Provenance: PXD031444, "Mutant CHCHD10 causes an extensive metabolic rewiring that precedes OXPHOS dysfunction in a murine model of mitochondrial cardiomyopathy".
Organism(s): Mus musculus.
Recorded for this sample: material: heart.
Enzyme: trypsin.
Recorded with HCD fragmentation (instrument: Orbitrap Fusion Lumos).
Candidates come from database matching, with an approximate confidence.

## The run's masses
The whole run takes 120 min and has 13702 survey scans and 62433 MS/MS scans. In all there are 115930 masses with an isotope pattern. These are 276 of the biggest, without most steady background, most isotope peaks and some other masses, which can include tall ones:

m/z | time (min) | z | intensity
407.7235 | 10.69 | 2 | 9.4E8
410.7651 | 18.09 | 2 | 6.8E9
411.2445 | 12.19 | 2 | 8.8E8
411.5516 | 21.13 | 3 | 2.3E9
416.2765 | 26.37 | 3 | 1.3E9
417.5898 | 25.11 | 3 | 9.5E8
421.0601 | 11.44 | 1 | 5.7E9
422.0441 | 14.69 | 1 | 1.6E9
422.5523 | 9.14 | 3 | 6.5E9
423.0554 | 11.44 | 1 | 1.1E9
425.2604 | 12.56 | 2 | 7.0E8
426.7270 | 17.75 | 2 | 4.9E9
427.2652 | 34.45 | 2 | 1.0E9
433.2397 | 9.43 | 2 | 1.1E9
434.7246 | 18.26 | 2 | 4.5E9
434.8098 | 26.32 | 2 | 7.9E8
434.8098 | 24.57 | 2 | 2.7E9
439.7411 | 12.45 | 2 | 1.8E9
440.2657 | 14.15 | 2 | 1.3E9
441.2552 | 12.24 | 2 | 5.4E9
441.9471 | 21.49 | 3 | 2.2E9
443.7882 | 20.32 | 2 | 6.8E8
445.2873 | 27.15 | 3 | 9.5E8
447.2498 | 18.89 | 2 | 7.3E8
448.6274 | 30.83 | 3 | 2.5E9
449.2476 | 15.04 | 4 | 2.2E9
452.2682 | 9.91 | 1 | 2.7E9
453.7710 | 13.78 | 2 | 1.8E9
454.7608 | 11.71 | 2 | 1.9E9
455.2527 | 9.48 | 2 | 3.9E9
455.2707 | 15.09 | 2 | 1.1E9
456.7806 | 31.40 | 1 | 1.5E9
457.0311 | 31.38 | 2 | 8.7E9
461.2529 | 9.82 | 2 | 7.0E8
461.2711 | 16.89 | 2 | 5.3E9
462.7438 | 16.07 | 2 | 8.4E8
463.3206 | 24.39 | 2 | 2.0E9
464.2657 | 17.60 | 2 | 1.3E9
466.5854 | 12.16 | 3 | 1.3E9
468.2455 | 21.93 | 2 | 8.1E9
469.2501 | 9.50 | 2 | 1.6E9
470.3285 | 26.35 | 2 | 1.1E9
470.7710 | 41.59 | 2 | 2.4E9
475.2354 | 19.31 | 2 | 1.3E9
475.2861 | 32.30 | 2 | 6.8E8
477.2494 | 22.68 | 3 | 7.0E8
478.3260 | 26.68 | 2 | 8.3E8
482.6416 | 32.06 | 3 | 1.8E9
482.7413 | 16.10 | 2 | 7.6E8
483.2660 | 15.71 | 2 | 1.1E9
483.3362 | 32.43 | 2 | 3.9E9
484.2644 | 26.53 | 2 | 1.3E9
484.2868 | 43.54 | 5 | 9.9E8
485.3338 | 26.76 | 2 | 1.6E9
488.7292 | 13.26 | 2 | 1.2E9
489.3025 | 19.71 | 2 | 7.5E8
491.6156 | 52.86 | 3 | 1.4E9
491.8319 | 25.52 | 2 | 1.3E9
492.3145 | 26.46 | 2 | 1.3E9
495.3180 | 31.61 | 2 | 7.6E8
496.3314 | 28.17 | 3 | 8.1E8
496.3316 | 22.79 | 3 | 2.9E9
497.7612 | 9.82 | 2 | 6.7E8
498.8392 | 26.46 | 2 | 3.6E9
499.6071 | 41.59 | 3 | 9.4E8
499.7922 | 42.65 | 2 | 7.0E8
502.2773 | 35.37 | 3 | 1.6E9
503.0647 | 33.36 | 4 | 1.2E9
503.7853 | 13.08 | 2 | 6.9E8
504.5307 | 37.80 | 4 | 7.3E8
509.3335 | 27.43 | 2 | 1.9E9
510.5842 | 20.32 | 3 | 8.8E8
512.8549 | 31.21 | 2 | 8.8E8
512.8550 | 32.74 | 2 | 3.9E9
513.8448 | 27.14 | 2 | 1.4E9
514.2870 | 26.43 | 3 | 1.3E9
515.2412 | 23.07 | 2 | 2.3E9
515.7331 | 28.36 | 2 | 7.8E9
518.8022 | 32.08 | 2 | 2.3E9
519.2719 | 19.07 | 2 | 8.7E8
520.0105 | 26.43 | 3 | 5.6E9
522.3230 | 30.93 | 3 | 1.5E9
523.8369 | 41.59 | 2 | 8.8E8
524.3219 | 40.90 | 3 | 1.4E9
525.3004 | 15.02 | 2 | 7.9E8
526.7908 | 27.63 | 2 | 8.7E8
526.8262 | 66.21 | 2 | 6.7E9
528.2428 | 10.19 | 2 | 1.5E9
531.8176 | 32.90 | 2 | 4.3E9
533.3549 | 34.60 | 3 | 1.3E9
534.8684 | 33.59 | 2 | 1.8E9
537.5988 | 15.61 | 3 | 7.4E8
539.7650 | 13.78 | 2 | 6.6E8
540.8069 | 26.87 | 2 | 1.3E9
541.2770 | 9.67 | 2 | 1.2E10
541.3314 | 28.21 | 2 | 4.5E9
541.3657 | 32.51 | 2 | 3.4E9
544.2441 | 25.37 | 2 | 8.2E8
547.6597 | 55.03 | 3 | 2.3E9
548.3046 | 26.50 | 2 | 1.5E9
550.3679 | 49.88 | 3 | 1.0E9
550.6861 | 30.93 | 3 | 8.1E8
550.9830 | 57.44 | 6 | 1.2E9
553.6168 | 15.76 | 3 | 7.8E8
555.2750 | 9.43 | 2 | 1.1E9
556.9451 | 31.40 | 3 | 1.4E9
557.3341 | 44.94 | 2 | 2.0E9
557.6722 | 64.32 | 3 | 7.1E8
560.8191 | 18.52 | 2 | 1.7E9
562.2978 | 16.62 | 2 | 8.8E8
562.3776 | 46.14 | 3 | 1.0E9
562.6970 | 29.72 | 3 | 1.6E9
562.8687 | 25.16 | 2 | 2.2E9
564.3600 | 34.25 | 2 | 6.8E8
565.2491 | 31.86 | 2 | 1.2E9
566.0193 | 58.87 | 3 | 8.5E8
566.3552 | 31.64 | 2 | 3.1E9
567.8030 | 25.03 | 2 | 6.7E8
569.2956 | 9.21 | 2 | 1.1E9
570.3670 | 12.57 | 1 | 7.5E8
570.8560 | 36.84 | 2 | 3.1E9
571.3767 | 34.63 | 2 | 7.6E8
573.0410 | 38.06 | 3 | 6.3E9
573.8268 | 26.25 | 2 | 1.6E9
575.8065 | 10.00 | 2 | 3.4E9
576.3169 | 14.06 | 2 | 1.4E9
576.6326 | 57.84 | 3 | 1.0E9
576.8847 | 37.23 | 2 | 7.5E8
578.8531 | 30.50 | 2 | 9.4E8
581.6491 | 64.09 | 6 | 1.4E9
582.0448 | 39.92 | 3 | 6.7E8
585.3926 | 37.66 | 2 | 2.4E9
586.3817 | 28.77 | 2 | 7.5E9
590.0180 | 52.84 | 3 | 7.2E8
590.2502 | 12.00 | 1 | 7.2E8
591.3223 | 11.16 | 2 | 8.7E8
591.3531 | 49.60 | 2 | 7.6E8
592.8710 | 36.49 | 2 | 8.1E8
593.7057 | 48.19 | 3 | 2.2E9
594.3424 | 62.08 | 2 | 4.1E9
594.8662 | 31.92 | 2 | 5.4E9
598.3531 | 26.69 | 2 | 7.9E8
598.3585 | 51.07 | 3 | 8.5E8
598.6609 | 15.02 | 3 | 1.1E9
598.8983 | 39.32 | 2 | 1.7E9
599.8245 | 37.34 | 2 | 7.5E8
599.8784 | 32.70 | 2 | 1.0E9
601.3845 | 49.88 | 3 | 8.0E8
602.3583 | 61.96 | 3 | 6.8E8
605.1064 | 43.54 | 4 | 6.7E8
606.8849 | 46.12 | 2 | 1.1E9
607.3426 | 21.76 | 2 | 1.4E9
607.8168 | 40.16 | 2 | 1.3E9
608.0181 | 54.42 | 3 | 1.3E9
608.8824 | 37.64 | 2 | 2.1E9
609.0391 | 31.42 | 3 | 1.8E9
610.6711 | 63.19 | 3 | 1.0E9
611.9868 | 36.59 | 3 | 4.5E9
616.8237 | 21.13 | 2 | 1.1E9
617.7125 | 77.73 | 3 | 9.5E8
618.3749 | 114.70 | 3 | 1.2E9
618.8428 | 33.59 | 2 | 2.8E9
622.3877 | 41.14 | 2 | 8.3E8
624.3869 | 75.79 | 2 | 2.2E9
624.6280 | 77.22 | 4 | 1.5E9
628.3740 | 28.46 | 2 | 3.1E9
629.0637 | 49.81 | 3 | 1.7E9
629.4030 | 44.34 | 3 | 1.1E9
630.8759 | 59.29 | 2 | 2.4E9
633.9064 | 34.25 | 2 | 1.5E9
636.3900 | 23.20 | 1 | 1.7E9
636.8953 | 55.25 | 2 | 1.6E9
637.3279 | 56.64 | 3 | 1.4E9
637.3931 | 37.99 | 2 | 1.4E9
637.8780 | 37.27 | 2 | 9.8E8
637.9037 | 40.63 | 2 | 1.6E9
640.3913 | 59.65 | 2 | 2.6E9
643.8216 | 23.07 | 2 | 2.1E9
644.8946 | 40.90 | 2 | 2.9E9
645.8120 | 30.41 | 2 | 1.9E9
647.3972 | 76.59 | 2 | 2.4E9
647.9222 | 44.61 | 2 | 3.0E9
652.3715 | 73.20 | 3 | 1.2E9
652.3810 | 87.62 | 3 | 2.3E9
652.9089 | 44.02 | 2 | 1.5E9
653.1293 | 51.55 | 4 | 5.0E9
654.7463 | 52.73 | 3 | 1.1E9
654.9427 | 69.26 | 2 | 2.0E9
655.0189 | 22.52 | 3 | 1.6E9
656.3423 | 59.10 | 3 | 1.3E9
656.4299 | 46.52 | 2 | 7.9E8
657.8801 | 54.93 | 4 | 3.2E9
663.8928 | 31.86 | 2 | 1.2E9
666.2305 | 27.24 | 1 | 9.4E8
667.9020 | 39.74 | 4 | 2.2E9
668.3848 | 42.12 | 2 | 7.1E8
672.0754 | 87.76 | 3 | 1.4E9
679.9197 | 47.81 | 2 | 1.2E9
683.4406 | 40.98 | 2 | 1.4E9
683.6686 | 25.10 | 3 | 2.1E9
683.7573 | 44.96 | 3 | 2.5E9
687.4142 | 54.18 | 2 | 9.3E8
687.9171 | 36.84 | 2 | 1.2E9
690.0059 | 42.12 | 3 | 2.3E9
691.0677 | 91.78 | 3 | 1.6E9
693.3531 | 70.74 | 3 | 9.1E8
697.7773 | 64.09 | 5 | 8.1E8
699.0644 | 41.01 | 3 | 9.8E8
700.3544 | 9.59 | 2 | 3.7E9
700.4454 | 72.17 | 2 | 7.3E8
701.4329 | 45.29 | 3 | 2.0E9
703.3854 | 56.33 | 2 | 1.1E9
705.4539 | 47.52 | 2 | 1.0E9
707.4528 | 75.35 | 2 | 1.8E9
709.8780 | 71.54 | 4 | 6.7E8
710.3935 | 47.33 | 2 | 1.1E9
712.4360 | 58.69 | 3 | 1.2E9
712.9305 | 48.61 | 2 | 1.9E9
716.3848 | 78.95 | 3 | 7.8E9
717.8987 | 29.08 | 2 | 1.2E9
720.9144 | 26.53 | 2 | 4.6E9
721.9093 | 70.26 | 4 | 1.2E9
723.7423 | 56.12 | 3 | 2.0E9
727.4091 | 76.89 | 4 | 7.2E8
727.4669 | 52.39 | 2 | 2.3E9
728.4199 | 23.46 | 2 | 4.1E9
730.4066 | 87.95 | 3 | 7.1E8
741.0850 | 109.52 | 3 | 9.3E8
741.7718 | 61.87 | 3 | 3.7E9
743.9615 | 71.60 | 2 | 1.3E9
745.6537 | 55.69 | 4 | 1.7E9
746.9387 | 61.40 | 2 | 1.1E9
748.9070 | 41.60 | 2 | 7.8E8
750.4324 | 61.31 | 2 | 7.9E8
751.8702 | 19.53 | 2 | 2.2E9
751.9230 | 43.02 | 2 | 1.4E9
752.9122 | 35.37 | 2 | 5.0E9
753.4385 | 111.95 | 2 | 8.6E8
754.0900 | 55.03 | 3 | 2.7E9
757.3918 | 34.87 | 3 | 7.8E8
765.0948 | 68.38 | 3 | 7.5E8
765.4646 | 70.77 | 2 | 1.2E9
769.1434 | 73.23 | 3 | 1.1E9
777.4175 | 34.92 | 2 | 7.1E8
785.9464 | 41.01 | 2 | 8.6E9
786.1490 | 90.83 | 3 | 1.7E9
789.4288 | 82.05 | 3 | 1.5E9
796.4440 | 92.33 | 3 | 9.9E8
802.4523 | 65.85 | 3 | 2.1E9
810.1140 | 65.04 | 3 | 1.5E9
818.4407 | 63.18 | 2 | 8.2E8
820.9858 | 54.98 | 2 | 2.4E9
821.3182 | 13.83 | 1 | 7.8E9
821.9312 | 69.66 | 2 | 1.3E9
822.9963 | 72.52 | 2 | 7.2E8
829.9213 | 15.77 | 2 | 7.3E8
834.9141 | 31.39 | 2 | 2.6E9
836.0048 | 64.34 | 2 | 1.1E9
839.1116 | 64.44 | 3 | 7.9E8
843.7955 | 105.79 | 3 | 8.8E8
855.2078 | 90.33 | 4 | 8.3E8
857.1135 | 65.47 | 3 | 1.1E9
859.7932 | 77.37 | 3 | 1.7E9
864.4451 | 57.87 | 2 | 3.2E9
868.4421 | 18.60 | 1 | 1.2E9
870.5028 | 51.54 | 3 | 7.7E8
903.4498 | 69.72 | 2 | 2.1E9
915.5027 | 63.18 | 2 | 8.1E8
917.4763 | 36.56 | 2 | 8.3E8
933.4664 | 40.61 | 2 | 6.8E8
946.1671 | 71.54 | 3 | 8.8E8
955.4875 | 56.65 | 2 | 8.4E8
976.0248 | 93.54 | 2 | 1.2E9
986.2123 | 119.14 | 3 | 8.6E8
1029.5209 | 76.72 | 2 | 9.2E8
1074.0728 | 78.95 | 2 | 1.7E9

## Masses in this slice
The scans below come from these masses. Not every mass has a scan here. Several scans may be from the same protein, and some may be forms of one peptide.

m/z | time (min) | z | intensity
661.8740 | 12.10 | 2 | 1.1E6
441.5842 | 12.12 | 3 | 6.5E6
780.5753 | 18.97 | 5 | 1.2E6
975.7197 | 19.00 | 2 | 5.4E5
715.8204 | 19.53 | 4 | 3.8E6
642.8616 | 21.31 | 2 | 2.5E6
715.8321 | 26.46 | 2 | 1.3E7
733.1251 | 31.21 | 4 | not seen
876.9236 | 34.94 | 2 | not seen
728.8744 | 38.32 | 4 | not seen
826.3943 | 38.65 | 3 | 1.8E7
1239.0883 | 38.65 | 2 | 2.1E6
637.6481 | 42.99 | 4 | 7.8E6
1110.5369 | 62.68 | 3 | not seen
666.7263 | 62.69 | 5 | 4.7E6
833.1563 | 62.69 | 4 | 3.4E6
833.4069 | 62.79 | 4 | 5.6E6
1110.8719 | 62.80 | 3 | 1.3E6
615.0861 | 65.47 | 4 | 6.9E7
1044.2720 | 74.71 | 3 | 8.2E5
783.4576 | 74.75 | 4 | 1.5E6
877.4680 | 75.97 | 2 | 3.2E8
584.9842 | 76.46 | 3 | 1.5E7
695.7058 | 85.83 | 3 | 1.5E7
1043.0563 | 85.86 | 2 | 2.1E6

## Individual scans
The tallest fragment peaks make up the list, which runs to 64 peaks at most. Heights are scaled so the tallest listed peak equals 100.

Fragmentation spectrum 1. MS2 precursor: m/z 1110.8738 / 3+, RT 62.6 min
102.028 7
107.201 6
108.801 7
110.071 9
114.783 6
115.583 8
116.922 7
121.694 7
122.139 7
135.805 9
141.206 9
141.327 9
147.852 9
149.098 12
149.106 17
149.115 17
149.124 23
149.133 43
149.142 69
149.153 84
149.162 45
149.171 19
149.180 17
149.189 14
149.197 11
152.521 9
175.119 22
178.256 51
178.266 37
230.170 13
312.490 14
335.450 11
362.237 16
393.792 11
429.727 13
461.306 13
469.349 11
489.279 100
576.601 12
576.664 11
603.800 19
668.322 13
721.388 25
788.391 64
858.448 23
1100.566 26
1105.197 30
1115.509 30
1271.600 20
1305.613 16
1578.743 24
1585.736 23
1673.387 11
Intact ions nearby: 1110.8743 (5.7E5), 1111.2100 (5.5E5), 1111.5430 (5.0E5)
Candidates, best first:
  (+304.21)-GVMEHLEHQAQGFPEEFRDSPDVTNR as its M+1 isotope (strong)
Protein: Spectrin beta chain, erythrocytic (Sptb, P15508)
Identified fragments:
ion	m/z
H immonium	110.071
y1	175.119
b1	362.237
b5^2	429.727
b2	461.306
y4	489.279
y10^2	603.800
y11^2	668.322
b4	721.388
y7	788.391
b5	858.448
b7	1100.566
y19^2	1115.509
b19^2	1271.600

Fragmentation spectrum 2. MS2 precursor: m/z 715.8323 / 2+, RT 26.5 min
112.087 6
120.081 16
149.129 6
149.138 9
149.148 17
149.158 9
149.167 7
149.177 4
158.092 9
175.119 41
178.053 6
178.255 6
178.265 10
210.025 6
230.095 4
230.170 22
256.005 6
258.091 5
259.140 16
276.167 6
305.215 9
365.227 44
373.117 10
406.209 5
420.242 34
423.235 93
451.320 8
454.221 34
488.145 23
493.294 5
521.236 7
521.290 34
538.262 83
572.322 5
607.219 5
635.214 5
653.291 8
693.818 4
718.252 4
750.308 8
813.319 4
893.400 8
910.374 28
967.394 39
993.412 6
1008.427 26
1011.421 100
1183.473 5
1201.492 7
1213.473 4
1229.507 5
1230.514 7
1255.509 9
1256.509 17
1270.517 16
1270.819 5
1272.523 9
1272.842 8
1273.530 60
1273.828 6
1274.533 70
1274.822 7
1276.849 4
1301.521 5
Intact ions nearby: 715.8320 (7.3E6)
Candidates, best first:
  (+304.21)-DTPC(+57.02)DDFTR (very strong)
Protein: Progranulin (Grn, P28798)
Identified fragments:
ion	m/z
R-NH3 immonium	112.087
F immonium	120.081
y1-NH3	158.092
y1	175.119
internal-PC(+57.02)-CO	230.095
internal-PC(+57.02)	258.091
y2-NH3	259.140
y2	276.167
cleaved tag	305.215
internal-PC(+57.02)D	373.117
y3-NH3	406.209
b1	420.242
y3	423.235
internal-PC(+57.02)DD	488.145
a2	493.294
y4-NH3	521.236
b2	521.290
y4	538.262
internal-PC(+57.02)DDF	635.214
y5	653.291
y6	813.319
b5	893.400
y7	910.374
y8-H2O	993.412
b6	1008.427
y8	1011.421

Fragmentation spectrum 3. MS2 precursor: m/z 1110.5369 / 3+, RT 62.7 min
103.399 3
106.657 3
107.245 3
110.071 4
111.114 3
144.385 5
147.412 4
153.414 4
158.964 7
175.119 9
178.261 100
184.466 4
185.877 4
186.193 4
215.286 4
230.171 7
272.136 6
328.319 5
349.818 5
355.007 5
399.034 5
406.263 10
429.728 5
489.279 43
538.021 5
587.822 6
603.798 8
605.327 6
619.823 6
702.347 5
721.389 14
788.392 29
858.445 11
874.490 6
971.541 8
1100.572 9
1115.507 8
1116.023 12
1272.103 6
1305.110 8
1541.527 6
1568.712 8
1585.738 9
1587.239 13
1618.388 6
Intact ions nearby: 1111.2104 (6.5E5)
Candidates, best first:
  (+304.21)-GVMEHLEHQAQGFPEEFRDSPDVTNR (strong)
Protein: Spectrin beta chain, erythrocytic (Sptb, P15508)
Identified fragments:
ion	m/z
H immonium	110.071
y1	175.119
y2-NH3	272.136
b5^2	429.728
y4	489.279
y10^2	603.798
b4	721.389
y7	788.392
b5	858.445
b6	971.541
b7	1100.572
y19^2	1115.507
y22^2	1305.110

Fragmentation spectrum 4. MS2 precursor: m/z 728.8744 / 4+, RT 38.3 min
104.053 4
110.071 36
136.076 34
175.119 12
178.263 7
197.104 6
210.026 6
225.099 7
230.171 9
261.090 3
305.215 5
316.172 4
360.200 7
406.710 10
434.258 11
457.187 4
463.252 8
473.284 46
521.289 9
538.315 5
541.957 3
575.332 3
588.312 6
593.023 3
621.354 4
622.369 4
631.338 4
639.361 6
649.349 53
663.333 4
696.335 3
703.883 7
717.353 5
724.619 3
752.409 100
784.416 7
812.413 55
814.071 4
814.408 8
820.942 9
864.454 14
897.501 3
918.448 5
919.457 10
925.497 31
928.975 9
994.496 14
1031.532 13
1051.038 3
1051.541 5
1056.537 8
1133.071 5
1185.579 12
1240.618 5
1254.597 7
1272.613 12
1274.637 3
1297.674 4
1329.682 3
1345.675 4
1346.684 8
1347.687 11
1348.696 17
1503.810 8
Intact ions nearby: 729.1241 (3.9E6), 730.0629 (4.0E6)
Candidates, best first:
  (+304.21)-ESQYLMESHPEQK(+304.21)EDIGQR (very strong)
Protein: Spectrin beta chain, erythrocytic (Sptb, P15508)
Identified fragments:
ion	m/z
M immonium	104.053
H immonium	110.071
Y immonium	136.076
y1	175.119
internal-SH-CO	197.104
internal-SH	225.099
internal-ME	261.090
cleaved tag	305.215
y3	360.200
b1	434.258
y4	473.284
b2	521.289
y7^2	575.332
y5	588.312
a3	621.354
b3-H2O	631.338
y8^2	639.361
b3	649.349
y14^3	663.333
b9-H2O^2	696.335
y9^2	703.883
y6	717.353
p-NH3^4	724.619
y10^2	752.409
a4	784.416
b4	812.413
b15^3	814.071
b15^3 isotope	814.408
y11^2	820.942
y12^2	864.454
a5	897.501
b5	925.497
y13^2	928.975
y14^2	994.496
internal-PEQK(+304.21)ED	1031.532
y15^2	1051.038
y15^2 isotope	1051.541
b6	1056.537
b7	1185.579
b8-H2O	1254.597
b8	1272.613
y10	1503.810

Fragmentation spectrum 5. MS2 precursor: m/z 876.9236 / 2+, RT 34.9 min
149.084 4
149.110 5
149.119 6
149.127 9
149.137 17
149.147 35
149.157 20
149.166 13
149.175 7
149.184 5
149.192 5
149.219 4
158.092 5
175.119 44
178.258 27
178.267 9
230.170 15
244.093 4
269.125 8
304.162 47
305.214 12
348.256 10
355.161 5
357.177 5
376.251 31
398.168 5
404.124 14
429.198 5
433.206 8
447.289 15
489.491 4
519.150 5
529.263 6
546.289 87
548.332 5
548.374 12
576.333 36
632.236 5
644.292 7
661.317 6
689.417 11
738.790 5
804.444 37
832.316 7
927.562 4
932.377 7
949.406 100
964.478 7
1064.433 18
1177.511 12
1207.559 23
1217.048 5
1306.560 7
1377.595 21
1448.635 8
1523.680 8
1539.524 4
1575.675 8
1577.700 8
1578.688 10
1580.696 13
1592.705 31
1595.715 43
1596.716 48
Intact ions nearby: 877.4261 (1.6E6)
Candidates, best first:
  (+304.21)-AAEIDC(+57.02)QDIEER (very strong)
Protein: Spectrin beta chain, erythrocytic (Sptb, P15508)
Identified fragments:
ion	m/z
y1-NH3	158.092
y1	175.119
internal-QD	244.093
y2	304.162
cleaved tag	305.214
a1	348.256
internal-QDI	357.177
b1	376.251
internal-DC(+57.02)Q	404.124
internal-AEID	429.198
y3	433.206
b2	447.289
internal-DC(+57.02)QD	519.150
y4-NH3	529.263
y4	546.289
a3	548.332
b3	576.333
y5-NH3	644.292
y5	661.317
b4	689.417
b5	804.444
y7-NH3	932.377
y7	949.406
b6	964.478
y8	1064.433
y9	1177.511
b8	1207.559
y10	1306.560
y11	1377.595

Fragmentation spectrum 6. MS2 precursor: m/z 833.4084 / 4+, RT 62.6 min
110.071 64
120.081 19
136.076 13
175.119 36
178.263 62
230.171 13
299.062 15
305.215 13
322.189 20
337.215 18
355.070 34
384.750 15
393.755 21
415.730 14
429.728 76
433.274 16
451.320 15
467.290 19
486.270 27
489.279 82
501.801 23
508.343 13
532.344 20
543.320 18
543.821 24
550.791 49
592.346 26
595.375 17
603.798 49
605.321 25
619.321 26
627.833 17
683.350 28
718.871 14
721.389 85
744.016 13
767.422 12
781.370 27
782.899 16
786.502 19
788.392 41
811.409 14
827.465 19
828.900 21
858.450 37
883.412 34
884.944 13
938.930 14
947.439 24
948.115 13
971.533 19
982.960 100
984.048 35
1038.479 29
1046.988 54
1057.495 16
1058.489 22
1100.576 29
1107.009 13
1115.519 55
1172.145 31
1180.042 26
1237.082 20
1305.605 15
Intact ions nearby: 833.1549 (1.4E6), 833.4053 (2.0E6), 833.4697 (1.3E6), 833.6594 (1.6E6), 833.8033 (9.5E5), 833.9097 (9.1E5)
Candidates, best first:
  (+304.21)-GVMEHLEHQAQGFPEEFRDSPDVTNR as its M+1 isotope (very strong)
Protein: Spectrin beta chain, erythrocytic (Sptb, P15508)
Identified fragments:
ion	m/z
H immonium	110.071
F immonium	120.081
y1	175.119
cleaved tag	305.215
b5^2	429.728
b6^2	486.270
y4	489.279
b7^2	550.791
b3	592.346
y10^2	603.798
b8^2	619.321
b9^2	683.350
b10^2	718.871
b4	721.389
y19^3	744.016
y13^2	781.370
b11^2	782.899
y7	788.392
b12^2	811.409
p-NH3^4	828.900
b5	858.450
y15^2	883.412
b13^2	884.944
y16-NH3^2	938.930
y16^2	947.439
b6	971.533
y17^2	982.960
y18-NH3^2	1038.479
y18^2	1046.988
b7	1100.576
y19-NH3^2	1107.009
y19^2	1115.519
y20^2	1180.042

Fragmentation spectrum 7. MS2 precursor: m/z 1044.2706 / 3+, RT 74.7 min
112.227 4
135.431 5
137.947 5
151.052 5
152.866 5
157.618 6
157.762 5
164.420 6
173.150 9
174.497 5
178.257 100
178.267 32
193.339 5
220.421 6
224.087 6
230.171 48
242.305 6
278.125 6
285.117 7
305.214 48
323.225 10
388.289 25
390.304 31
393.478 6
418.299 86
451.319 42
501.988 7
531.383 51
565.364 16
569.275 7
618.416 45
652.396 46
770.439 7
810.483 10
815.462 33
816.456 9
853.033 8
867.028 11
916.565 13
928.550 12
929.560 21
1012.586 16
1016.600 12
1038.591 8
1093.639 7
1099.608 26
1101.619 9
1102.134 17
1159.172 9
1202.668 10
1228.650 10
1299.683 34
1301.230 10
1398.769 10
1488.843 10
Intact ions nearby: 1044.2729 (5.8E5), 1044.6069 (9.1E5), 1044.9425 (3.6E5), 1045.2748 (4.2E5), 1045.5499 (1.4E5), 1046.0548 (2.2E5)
Candidates, best first:
  (+304.21)-ILSPVDSGNK(+304.21)LVAEGNLYSNK(+304.21) (very strong)
Protein: Spectrin beta chain, erythrocytic (Sptb, P15508)
Identified fragments:
ion	m/z
cleaved tag	305.214
a1	390.304
b1	418.299
y1	451.319
b2	531.383
y2	565.364
b3	618.416
y3	652.396
b10^2	810.483
y4	815.462
b11^2	867.028
b12^2	916.565
y5	928.550
b6	929.560
b7	1016.600
p-NH3^3	1038.591
b16-NH3^2	1093.639
y7	1099.608
y15^2	1101.619
b16^2	1102.134
y8	1228.650
y9	1299.683
y10	1398.769

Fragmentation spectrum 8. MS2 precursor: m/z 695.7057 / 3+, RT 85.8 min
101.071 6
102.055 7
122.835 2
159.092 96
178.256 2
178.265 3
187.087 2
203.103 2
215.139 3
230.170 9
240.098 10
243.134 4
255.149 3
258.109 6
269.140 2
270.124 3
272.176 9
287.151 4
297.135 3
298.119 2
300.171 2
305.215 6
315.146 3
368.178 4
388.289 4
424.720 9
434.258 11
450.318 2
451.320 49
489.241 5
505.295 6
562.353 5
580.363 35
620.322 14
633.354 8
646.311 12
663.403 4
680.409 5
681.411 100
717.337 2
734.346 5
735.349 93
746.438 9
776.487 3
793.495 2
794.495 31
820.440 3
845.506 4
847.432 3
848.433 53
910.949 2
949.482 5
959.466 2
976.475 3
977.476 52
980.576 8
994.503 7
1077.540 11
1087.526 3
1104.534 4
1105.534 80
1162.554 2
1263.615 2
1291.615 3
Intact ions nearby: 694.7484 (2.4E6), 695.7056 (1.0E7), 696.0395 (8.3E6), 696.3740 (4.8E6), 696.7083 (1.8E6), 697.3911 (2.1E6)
Candidates, best first:
  (+304.21)-EADDLEQWITEK(+304.21) (very strong)
Protein: Spectrin beta chain, erythrocytic (Sptb, P15508)
Identified fragments:
ion	m/z
Q immonium	101.071
E immonium	102.055
W immonium	159.092
internal-IT	215.139
internal-EQ-H2O	240.098
internal-LE	243.134
internal-EQ	258.109
internal-WI-CO	272.176
internal-QW-CO	287.151
internal-WI	300.171
cleaved tag	305.215
internal-QW	315.146
b1	434.258
y1	451.320
b2	505.295
y2-H2O	562.353
y2	580.363
b3	620.322
y3-H2O	663.403
y3	681.411
b4-H2O	717.337
b4	735.349
y4-H2O	776.487
y4	794.495
a5	820.440
b5	848.433
a6	949.482
b6-H2O	959.466
b6	977.476
y5	980.576
a7	1077.540
b7-H2O	1087.526
b7	1105.534
a8	1263.615
b8	1291.615

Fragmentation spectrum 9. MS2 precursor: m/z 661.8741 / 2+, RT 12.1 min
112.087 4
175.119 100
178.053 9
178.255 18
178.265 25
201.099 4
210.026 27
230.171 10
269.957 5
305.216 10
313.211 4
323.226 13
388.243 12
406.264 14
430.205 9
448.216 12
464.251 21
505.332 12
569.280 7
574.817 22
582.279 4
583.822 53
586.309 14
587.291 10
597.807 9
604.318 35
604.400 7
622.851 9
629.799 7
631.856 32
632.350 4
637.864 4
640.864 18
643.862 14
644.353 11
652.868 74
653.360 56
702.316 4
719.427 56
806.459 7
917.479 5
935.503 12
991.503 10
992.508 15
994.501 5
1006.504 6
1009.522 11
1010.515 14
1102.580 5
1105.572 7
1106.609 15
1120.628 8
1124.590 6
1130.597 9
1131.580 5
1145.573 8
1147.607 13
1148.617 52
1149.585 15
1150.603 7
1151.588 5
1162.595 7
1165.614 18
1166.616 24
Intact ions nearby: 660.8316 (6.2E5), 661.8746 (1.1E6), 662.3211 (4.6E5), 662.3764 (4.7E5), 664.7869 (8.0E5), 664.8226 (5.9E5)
Candidates, best first:
  (+304.21)-TVVDSEGRR (very strong)
Protein: HCLS1-associated protein X-1 (Hax1, O35387)
Identified fragments:
ion	m/z
R-NH3 immonium	112.087
y1	175.119
cleaved tag	305.216
y2-H2O	313.211
y3	388.243
b1	406.264
internal-SEGR	430.205
b2	505.332
b8^2	574.817
y5-H2O	586.309
y5-NH3	587.291
y5	604.318
b3	604.400
p-H2O^2	652.868
p-NH3^2	653.360
y6-NH3	702.316
b4	719.427
b5	806.459
y8	917.479
b6	935.503
a8	1120.628
b8	1148.617

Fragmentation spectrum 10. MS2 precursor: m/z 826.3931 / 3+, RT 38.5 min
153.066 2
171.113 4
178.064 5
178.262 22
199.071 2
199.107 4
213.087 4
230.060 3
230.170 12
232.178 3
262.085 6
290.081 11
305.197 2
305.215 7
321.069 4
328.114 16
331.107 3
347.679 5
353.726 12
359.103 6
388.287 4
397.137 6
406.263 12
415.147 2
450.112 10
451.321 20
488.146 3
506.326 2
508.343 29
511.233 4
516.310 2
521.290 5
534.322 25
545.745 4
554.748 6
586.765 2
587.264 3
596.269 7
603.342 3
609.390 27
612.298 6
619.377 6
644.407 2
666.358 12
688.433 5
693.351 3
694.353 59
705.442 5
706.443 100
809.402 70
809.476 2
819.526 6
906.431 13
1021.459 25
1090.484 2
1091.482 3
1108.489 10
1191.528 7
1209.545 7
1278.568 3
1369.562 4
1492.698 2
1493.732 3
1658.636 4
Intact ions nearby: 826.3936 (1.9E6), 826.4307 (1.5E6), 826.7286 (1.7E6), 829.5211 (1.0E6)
Candidates, best first:
  (+304.21)-TQC(+57.02)PDDSTC(+57.02)C(+57.02)ELPTGK(+304.21) (very strong)
Protein: Progranulin (Grn, P28798)
Identified fragments:
ion	m/z
internal-PT-CO	171.113
internal-PT	199.107
internal-PD	213.087
internal-TC(+57.02)	262.085
internal-C(+57.02)E	290.081
y3^2	305.197
cleaved tag	305.215
internal-C(+57.02)C(+57.02)	321.069
internal-PDD	328.114
y4^2	353.726
b1	406.263
internal-PDDS	415.147
internal-C(+57.02)C(+57.02)E	450.112
y1	451.321
internal-C(+57.02)PDD	488.146
a2	506.326
y2	508.343
b2-H2O	516.310
b2	534.322
y3	609.390
a3	666.358
y4-H2O	688.433
b3	694.353
y4	706.443
y5	819.526
b5	906.431
b6	1021.459
b7-H2O	1090.484
b7-H2O isotope	1091.482
b7	1108.489
b8-H2O	1191.528
b8	1209.545
b9	1369.562
b11	1658.636

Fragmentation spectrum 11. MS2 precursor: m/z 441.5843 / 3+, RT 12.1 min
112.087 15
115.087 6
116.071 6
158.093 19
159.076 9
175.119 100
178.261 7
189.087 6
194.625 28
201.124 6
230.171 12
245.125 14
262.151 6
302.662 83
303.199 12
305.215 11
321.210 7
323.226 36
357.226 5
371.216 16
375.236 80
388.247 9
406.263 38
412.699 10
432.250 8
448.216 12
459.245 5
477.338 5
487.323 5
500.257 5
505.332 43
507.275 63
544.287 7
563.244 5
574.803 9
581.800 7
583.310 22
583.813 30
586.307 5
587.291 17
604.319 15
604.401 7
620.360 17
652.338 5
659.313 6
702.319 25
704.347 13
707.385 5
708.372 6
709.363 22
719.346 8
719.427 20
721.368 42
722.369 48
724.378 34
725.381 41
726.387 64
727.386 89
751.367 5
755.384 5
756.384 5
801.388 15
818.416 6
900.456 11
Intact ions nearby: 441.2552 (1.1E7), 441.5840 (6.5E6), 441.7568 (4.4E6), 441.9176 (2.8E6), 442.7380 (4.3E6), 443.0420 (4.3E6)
The same neutral mass as scan 9, in a different charge state and at about the same time. Shared peaks include that scan's b1, b2, b3, b4, y1, y3 and y5.
Candidates, best first:
  (+304.21)-TVVDSEGRR (very strong)
Protein: HCLS1-associated protein X-1 (Hax1, O35387)
Identified fragments:
ion	m/z
R-NH3 immonium	112.087
y1-NH3	158.093
y1	175.119
y3^2	194.625
y5^2	302.662
cleaved tag	305.215
y3-NH3	371.216
y3	388.247
b1	406.263
y8^2	459.245
a2	477.338
b2-H2O	487.323
y4-NH3	500.257
b2	505.332
y5-H2O	586.307
y5-NH3	587.291
y5	604.319
b3	604.401
y6-NH3	702.319
y6	719.346
b4	719.427
y7-NH3	801.388
y7	818.416
y8-NH3	900.456

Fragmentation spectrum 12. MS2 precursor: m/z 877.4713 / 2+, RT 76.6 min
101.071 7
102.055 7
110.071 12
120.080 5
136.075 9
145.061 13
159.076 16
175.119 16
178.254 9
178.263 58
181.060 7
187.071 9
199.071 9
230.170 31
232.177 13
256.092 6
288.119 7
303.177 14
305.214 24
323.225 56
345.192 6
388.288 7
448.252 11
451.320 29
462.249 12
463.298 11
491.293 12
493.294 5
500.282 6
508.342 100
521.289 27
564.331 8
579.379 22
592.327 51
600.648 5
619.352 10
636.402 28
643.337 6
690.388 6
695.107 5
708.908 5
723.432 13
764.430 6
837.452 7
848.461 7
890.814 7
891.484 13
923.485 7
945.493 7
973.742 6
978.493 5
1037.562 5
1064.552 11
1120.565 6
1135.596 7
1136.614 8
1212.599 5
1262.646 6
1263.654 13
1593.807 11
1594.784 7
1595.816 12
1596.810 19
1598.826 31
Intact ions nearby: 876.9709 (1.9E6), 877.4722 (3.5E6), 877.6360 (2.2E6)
Candidates, best first:
  (+304.21)-WQAFQAVVSEQR as its M+1 isotope (weak)
Protein: Spectrin beta chain, erythrocytic (Sptb, P15508), if the peptide is right
Identified fragments:
ion	m/z
Q immonium	101.071
E immonium	102.055
F immonium	120.080
y1	175.119
y2	303.177
cleaved tag	305.214
a1	463.298
b1	491.293
b2	619.352
b3	690.388
b4	837.452
y11	1262.646
y11 isotope	1263.654

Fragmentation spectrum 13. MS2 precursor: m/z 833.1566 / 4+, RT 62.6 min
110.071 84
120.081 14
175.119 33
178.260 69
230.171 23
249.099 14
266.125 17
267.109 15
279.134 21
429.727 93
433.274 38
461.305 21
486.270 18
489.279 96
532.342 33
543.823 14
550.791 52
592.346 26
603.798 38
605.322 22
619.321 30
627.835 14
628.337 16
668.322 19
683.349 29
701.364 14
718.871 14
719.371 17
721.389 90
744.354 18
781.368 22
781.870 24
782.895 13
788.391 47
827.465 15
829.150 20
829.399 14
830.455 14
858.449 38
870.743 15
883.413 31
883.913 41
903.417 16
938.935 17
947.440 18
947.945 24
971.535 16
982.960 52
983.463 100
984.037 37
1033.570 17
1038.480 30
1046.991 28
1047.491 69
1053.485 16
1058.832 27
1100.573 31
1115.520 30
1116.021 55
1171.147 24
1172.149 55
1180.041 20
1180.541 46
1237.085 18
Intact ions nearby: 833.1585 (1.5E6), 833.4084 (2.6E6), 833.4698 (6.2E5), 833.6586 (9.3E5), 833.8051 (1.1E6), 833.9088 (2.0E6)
The same neutral mass as scan 3, at another charge and at about the same time. The peaks in common include that scan's b5^2, b6, b7, y1, y4, y7, y10^2 and y19^2.
Candidates, best first:
  (+304.21)-GVMEHLEHQAQGFPEEFRDSPDVTNR (very strong)
Protein: Spectrin beta chain, erythrocytic (Sptb, P15508)
Identified fragments:
ion	m/z
H immonium	110.071
F immonium	120.081
y1	175.119
internal-EH-H2O	249.099
internal-HQ	266.125
internal-EH	267.109
b5^2	429.727
b2	461.305
b6^2	486.270
y4	489.279
b7^2	550.791
b3	592.346
y10^2	603.798
b8^2	619.321
y11^2	668.322
b9^2	683.349
y6	701.364
b10^2	718.871
b10^2 isotope	719.371
b4	721.389
y13^2	781.368
y13^2 isotope	781.870
b11^2	782.895
y7	788.391
a5	830.455
b5	858.449
y15^2	883.413
y15^2 isotope	883.913
y8	903.417
y16-NH3^2	938.935
y16^2	947.440
y16^2 isotope	947.945
b6	971.535
y17^2	982.960
y17^2 isotope	983.463
y18-NH3^2	1038.480
y18^2	1046.991
b7	1100.573
y19^2	1115.520
y19^2 isotope	1116.021
y20^2	1180.041
y20^2 isotope	1180.541

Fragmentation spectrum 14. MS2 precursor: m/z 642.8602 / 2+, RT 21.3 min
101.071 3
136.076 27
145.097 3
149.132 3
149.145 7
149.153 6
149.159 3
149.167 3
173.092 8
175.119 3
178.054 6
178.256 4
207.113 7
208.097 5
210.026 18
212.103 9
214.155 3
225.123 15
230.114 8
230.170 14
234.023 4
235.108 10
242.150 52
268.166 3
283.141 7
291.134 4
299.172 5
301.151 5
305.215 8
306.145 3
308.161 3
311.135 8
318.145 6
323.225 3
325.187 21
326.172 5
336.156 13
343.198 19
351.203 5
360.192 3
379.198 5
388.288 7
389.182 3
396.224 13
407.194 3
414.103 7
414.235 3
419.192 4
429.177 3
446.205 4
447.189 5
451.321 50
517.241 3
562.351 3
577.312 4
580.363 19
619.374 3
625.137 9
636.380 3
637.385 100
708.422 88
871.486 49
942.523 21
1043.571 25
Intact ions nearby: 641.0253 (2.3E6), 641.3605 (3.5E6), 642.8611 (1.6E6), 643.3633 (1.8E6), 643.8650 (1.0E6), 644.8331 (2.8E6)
Candidates, best first:
  LQTAYAGEK(+304.21) (very strong)
Protein: Spectrin beta chain, erythrocytic (Sptb, P15508)
Identified fragments:
ion	m/z
Q immonium	101.071
Y immonium	136.076
internal-TA-CO	145.097
internal-TA	173.092
internal-AY-CO	207.113
internal-QT-H2O	212.103
a2	214.155
b2-NH3	225.123
internal-QT	230.114
internal-AY	235.108
b2	242.150
internal-QTA-H2O	283.141
internal-QTA	301.151
cleaved tag	305.215
internal-AYA	306.145
internal-TAY-H2O	318.145
b3-H2O	325.187
b3-NH3	326.172
internal-TAY	336.156
b3	343.198
b4-H2O	396.224
internal-TAYA	407.194
b4	414.235
y1	451.321
y2-H2O	562.351
y8-H2O^2	577.312
y2	580.363
y3-H2O	619.374
y3	637.385
y4	708.422
y5	871.486
y6	942.523
y7	1043.571

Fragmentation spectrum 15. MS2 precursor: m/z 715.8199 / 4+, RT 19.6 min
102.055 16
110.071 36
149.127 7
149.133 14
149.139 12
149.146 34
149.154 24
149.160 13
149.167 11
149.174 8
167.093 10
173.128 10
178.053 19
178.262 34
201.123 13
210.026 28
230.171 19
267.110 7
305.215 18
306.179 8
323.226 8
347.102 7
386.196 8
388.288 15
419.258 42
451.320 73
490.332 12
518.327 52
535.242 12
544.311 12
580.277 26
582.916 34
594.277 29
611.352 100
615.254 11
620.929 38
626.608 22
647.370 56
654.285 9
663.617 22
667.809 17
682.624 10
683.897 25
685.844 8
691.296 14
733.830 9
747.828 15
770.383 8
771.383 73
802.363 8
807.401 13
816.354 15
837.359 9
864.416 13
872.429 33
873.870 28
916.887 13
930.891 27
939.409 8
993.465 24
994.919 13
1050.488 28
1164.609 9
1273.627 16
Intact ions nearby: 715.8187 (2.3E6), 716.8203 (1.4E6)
Candidates, best first:
  (+304.21)-NVEC(+57.02)GEGHFC(+57.02)HDNQTC(+57.02)C(+57.02)K(+304.21) (very strong)
Protein: Progranulin (Grn, P28798)
Identified fragments:
ion	m/z
E immonium	102.055
H immonium	110.071
cleaved tag	305.215
y2^2	306.179
internal-EC(+57.02)G	347.102
y3^2	386.196
b1	419.258
y1	451.320
a2	490.332
b2	518.327
b12^3	582.916
b8^2	594.277
y2	611.352
b13^3	620.929
b3	647.370
b14^3	663.617
b9^2	667.809
b10^2	747.828
y3	771.383
b4	807.401
b11^2	816.354
y10^2	837.359
b5	864.416
y4	872.429
b12^2	873.870
b13^2	930.891
b6	993.465
b14^2	994.919
b7	1050.488

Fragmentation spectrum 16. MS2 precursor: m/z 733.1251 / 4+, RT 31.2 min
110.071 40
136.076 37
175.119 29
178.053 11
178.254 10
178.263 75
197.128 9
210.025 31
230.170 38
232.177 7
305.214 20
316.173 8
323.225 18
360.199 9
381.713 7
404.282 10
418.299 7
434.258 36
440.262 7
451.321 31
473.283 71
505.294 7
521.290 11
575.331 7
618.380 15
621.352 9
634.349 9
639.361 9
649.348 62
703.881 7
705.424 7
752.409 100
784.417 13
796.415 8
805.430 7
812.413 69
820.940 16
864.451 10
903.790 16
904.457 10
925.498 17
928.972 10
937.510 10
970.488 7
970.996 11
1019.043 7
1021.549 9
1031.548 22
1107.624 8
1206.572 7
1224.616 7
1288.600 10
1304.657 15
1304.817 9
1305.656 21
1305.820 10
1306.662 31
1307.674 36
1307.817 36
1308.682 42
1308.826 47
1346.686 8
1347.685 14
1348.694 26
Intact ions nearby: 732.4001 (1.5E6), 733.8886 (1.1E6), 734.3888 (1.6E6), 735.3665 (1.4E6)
Candidates, best first:
  (+304.21)-ESQYLM(+15.99)ESHPEQK(+304.21)EDIGQR as its M+1 isotope (very strong)
Protein: Spectrin beta chain, erythrocytic (Sptb, P15508)
Identified fragments:
ion	m/z
H immonium	110.071
Y immonium	136.076
y1	175.119
cleaved tag	305.214
y3	360.199
b1	434.258
y4	473.283
b2	521.290
y7^2	575.331
a3	621.352
y8^2	639.361
b3	649.348
y9^2	703.881
y10^2	752.409
a4	784.417
b4	812.413
y11^2	820.940
y12^2	864.451
b5	925.498
y13^2	928.972
b8	1288.600
b17-H2O^2	1304.657

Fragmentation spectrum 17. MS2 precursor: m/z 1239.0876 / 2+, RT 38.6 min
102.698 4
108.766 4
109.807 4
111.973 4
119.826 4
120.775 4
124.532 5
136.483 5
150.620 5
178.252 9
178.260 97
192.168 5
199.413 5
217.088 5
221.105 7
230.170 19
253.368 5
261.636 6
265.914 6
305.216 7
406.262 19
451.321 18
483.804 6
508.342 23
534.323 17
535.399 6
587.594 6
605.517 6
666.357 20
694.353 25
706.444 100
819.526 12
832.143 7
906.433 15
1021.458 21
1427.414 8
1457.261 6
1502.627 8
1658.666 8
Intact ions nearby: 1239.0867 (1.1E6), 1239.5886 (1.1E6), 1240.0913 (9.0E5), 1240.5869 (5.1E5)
The same neutral mass as scan 10, at another charge and at about the same time. Recurring here: scan 10's b2, b3, b5, b6, y1, y2, y4 and y5.
Candidates, best first:
  (+304.21)-TQC(+57.02)PDDSTC(+57.02)C(+57.02)ELPTGK(+304.21) (very strong)
Protein: Progranulin (Grn, P28798)
Identified fragments:
ion	m/z
cleaved tag	305.216
b1	406.262
y1	451.321
y2	508.342
b2	534.323
a3	666.357
b3	694.353
y4	706.444
y5	819.526
b5	906.433
b6	1021.458

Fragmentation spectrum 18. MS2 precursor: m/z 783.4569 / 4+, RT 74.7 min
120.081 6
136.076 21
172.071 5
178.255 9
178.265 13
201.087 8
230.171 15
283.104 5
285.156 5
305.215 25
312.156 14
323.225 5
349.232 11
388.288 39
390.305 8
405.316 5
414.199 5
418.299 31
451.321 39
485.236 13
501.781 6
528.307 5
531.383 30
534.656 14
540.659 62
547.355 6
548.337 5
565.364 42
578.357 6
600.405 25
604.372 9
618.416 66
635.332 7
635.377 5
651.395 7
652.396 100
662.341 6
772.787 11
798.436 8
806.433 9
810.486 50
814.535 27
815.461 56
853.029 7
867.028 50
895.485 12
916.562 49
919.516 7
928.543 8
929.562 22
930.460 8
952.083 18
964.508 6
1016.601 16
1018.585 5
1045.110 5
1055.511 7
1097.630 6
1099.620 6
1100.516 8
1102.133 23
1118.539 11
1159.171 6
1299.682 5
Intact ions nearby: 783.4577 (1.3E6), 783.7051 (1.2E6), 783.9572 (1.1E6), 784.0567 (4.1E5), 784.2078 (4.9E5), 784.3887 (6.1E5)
The same neutral mass as scan 7, in a different charge state and at about the same time. Shared peaks include scan 7's b12^2, b16^2, y1, y2, y3, y4, y5 and y9.
Candidates, best first:
  (+304.21)-ILSPVDSGNK(+304.21)LVAEGNLYSNK(+304.21) (very strong)
Protein: Spectrin beta chain, erythrocytic (Sptb, P15508)
Identified fragments:
ion	m/z
Y immonium	136.076
internal-GN	172.071
internal-AE	201.087
internal-GNL	285.156
cleaved tag	305.215
internal-PVD	312.156
a1	390.305
internal-EGNL	414.199
b1	418.299
y1	451.321
b2	531.383
y2-H2O	547.355
y2-NH3	548.337
y2	565.364
b3-H2O	600.405
internal-GNK(+304.21)	604.372
b3	618.416
y3	652.396
y4-NH3	798.436
b10^2	810.486
b5	814.535
y4	815.461
b11^2	867.028
b12^2	916.562
y5	928.543
b6	929.562
b13^2	952.083
b7	1016.601
b15^2	1045.110
b16^2	1102.133
y9	1299.682

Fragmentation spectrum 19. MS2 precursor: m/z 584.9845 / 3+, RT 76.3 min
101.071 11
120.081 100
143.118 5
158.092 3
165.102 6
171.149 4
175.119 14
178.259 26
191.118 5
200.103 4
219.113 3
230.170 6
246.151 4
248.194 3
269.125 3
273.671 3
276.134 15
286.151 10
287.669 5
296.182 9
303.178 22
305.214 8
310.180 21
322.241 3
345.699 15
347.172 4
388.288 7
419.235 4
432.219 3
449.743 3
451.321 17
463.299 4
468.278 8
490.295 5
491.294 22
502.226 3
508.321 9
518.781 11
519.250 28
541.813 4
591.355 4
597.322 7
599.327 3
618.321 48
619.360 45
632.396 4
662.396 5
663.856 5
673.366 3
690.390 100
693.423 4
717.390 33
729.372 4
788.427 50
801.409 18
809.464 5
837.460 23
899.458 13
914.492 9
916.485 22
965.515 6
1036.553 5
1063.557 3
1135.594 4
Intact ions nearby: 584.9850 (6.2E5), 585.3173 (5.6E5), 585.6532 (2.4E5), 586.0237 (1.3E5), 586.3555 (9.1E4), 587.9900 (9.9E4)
Candidates, best first:
  (+304.21)-WQAFQAVVSEQR (very strong)
Protein: Spectrin beta chain, erythrocytic (Sptb, P15508)
Identified fragments:
ion	m/z
Q immonium	101.071
F immonium	120.081
y1-NH3	158.092
y1	175.119
internal-AF-CO	191.118
internal-QA	200.103
internal-AF	219.113
internal-FQ	276.134
y2-NH3	286.151
y2	303.178
cleaved tag	305.214
internal-QAF	347.172
y3	432.219
y8-H2O^2	449.743
a1	463.299
b1	491.294
y4-NH3	502.226
y4	519.250
a2	591.355
y5	618.321
a3	662.396
b3-NH3	673.366
b3	690.390
y6	717.390
y7	788.427
a4	809.464
b4	837.460
y8-NH3	899.458
y8	916.485
b5	965.515
b6	1036.553
y9	1063.557

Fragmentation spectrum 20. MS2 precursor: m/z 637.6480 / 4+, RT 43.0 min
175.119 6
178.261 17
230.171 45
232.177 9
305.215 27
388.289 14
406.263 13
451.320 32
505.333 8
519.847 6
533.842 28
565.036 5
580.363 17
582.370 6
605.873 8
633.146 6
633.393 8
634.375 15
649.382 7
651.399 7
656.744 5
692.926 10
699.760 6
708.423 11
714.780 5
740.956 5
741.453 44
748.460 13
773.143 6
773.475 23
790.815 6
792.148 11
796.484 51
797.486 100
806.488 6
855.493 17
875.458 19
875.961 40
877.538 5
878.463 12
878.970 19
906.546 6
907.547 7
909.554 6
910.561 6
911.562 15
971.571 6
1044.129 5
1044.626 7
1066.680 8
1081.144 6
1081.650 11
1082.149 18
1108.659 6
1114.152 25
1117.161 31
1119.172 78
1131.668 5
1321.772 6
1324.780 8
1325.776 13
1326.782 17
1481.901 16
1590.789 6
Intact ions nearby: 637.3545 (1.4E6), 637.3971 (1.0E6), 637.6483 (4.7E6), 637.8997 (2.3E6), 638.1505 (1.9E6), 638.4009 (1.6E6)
Candidates, best first:
  (+304.21)-TVEK(+304.21)PPK(+304.21)FQEK(+304.21) (very strong)
Protein: Spectrin beta chain, erythrocytic (Sptb, P15508)
Identified fragments:
ion	m/z
cleaved tag	305.215
b1	406.263
y1	451.320
b2	505.333
b4^2	533.842
b7^3	565.036
y2	580.363
b5^2	582.370
p-H2O^4	633.146
p-NH3^4	633.393
b3	634.375
b9^3	656.744
y6^2	692.926
b10^3	699.760
y3	708.423
y10^3	714.780
y7^2	741.453
y4	855.493
b4	1066.680
y7	1481.901

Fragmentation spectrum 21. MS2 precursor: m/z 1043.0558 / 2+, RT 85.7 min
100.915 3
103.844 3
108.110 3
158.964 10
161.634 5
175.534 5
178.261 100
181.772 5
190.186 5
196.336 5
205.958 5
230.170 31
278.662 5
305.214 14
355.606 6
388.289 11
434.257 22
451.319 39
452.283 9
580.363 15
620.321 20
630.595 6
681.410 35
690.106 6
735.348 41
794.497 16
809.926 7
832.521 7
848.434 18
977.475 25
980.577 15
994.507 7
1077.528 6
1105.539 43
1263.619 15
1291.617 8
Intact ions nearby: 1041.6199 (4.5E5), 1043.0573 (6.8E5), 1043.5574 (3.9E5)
Same neutral mass as scan 8, in a different charge state and at about the same time. Shared peaks include that scan's b6, b7, b8, y1, y2, y3, y4 and y5.
Candidates, best first:
  (+304.21)-EADDLEQWITEK(+304.21) (very strong)
Protein: Spectrin beta chain, erythrocytic (Sptb, P15508)
Identified fragments:
ion	m/z
cleaved tag	305.214
b1	434.257
y1	451.319
y2	580.363
b3	620.321
y3	681.410
b4	735.348
y4	794.497
b5	848.434
b6	977.475
y5	980.577
b7	1105.539
a8	1263.619
b8	1291.617

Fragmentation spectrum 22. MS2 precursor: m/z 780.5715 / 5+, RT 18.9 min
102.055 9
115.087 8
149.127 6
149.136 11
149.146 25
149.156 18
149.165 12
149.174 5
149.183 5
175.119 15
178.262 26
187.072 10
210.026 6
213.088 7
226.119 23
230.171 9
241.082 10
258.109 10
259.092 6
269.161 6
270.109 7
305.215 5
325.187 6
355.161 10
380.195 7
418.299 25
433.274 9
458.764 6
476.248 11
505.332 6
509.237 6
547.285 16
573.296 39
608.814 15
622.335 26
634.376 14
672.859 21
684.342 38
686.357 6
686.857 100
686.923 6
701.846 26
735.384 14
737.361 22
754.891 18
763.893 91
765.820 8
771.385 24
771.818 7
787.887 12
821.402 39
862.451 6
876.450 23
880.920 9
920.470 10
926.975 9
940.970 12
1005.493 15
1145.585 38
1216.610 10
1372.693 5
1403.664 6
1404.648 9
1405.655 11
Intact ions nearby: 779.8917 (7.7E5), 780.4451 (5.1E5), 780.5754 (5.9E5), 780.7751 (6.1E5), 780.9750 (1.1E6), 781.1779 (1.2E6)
Candidates, best first:
  (+304.21)-QTPERPTEEPGPQEEEGETAGEAPQVHHAATER (strong)
Protein: Spectrin beta chain, erythrocytic (Sptb, P15508)
Identified fragments:
ion	m/z
E immonium	102.055
y1	175.119
internal-EG	187.072
internal-PQ	226.119
internal-EE-H2O	241.082
internal-QE	258.109
internal-EE	259.092
cleaved tag	305.215
internal-PQV	325.187
internal-PQE	355.161
internal-PGPQ	380.195
b1	433.274
b5^2	458.764
y4	476.248
internal-PGPQE	509.237
y5	547.285
y10^2	573.296
y11^2	608.814
b8^2	622.335
y6	684.342
b9^2	686.857
y13^2	701.846
b10^2	735.384
y14^2	737.361
b11-H2O^2	754.891
b11^2	763.893
y15^2	787.887
y7	821.402
b13^2	876.450
y17^2	880.920
y8	920.470
b14^2	940.970
b15^2	1005.493
y10	1145.585
y11	1216.610

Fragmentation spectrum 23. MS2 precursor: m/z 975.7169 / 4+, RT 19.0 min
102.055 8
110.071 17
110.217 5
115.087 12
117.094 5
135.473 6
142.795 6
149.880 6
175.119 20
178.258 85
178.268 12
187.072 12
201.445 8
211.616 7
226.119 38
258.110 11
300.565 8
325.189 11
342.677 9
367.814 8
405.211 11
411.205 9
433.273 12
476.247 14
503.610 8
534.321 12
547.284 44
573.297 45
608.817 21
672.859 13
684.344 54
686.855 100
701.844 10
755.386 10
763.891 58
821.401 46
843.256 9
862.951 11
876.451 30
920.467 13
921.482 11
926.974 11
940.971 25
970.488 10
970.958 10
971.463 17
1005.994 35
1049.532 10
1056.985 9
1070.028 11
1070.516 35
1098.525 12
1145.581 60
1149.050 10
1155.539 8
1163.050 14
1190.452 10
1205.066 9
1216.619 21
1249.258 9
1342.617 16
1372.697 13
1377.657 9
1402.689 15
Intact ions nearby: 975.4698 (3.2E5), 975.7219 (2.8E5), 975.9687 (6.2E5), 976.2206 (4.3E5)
Candidates, best first:
  (+304.21)-QTPERPTEEPGPQEEEGETAGEAPQVHHAATER as its M+1 isotope (very strong)
Protein: Spectrin beta chain, erythrocytic (Sptb, P15508)
Identified fragments:
ion	m/z
E immonium	102.055
H immonium	110.071
y1	175.119
internal-EG	187.072
internal-PQ	226.119
internal-QE	258.110
internal-PQV	325.189
y6^2	342.677
y3	405.211
y7^2	411.205
b1	433.273
y4	476.247
b2	534.321
y5	547.284
y10^2	573.297
y11^2	608.817
y6	684.344
b9^2	686.855
y13^2	701.844
b11-NH3^2	755.386
b11^2	763.891
y7	821.401
b13^2	876.451
y8	920.467
b14^2	940.971
p-H2O^4	970.958
b17^2	1098.525
y10	1145.581
b18^2	1163.050
b19-NH3^2	1205.066
y11	1216.619
b9	1372.697
y13	1402.689

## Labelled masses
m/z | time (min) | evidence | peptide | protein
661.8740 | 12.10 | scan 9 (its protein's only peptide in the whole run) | (+304.21)-TVVDSEGRR | Hax1 (rests on one peptide)
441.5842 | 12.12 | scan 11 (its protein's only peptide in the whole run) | (+304.21)-TVVDSEGRR | Hax1 (rests on one peptide)
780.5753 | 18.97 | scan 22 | (+304.21)-QTPERPTEEPGPQEEEGETAGEAPQVHHAATER | Sptb
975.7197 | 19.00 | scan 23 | (+304.21)-QTPERPTEEPGPQEEEGETAGEAPQVHHAATER as its M+1 isotope | Sptb
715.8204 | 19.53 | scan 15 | (+304.21)-NVEC(+57.02)GEGHFC(+57.02)HDNQTC(+57.02)C(+57.02)K(+304.21) | Grn
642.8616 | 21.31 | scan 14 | LQTAYAGEK(+304.21) | Sptb
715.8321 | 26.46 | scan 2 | (+304.21)-DTPC(+57.02)DDFTR | Grn
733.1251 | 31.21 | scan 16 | (+304.21)-ESQYLM(+15.99)ESHPEQK(+304.21)EDIGQR as its M+1 isotope | Sptb
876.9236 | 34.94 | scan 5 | (+304.21)-AAEIDC(+57.02)QDIEER | Sptb
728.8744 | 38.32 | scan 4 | (+304.21)-ESQYLMESHPEQK(+304.21)EDIGQR | Sptb
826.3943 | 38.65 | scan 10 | (+304.21)-TQC(+57.02)PDDSTC(+57.02)C(+57.02)ELPTGK(+304.21) | Grn
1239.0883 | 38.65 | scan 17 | (+304.21)-TQC(+57.02)PDDSTC(+57.02)C(+57.02)ELPTGK(+304.21) | Grn
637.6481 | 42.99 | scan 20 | (+304.21)-TVEK(+304.21)PPK(+304.21)FQEK(+304.21) | Sptb
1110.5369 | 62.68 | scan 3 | (+304.21)-GVMEHLEHQAQGFPEEFRDSPDVTNR | Sptb
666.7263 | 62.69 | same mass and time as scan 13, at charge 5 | (+304.21)-GVMEHLEHQAQGFPEEFRDSPDVTNR | Sptb
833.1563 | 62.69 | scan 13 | (+304.21)-GVMEHLEHQAQGFPEEFRDSPDVTNR | Sptb
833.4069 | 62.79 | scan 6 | (+304.21)-GVMEHLEHQAQGFPEEFRDSPDVTNR as its M+1 isotope | Sptb
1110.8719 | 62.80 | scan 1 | (+304.21)-GVMEHLEHQAQGFPEEFRDSPDVTNR as its M+1 isotope | Sptb
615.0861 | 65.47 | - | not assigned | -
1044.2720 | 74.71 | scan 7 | (+304.21)-ILSPVDSGNK(+304.21)LVAEGNLYSNK(+304.21) | Sptb
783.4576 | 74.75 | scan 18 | (+304.21)-ILSPVDSGNK(+304.21)LVAEGNLYSNK(+304.21) | Sptb
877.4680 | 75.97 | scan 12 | (+304.21)-WQAFQAVVSEQR as its M+1 isotope (uncertain) | Sptb, if the peptide is right
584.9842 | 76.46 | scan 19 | (+304.21)-WQAFQAVVSEQR | Sptb
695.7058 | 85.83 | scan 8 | (+304.21)-EADDLEQWITEK(+304.21) | Sptb
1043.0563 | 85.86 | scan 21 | (+304.21)-EADDLEQWITEK(+304.21) | Sptb

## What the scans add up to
- Scans 1, 3, 4, 5, 6, 7, 8, 13, 14, 16, 18, 19, 20, 21, 22 and 23: 9 peptides of Spectrin beta chain, erythrocytic (Sptb, P15508). These scans cover residues 349-359, 789-814, 928-939, 1009-1027, 1216-1236, 1539-1550, 1690-1701, 1853-1861 and 2071-2103 of its 2128 residues. Scan 12 may belong here too.
- Scans 2, 10, 15 and 17: 3 peptides of Progranulin (Grn, P28798). These scans cover residues 212-227, 361-369 and 514-531 of its 589 residues.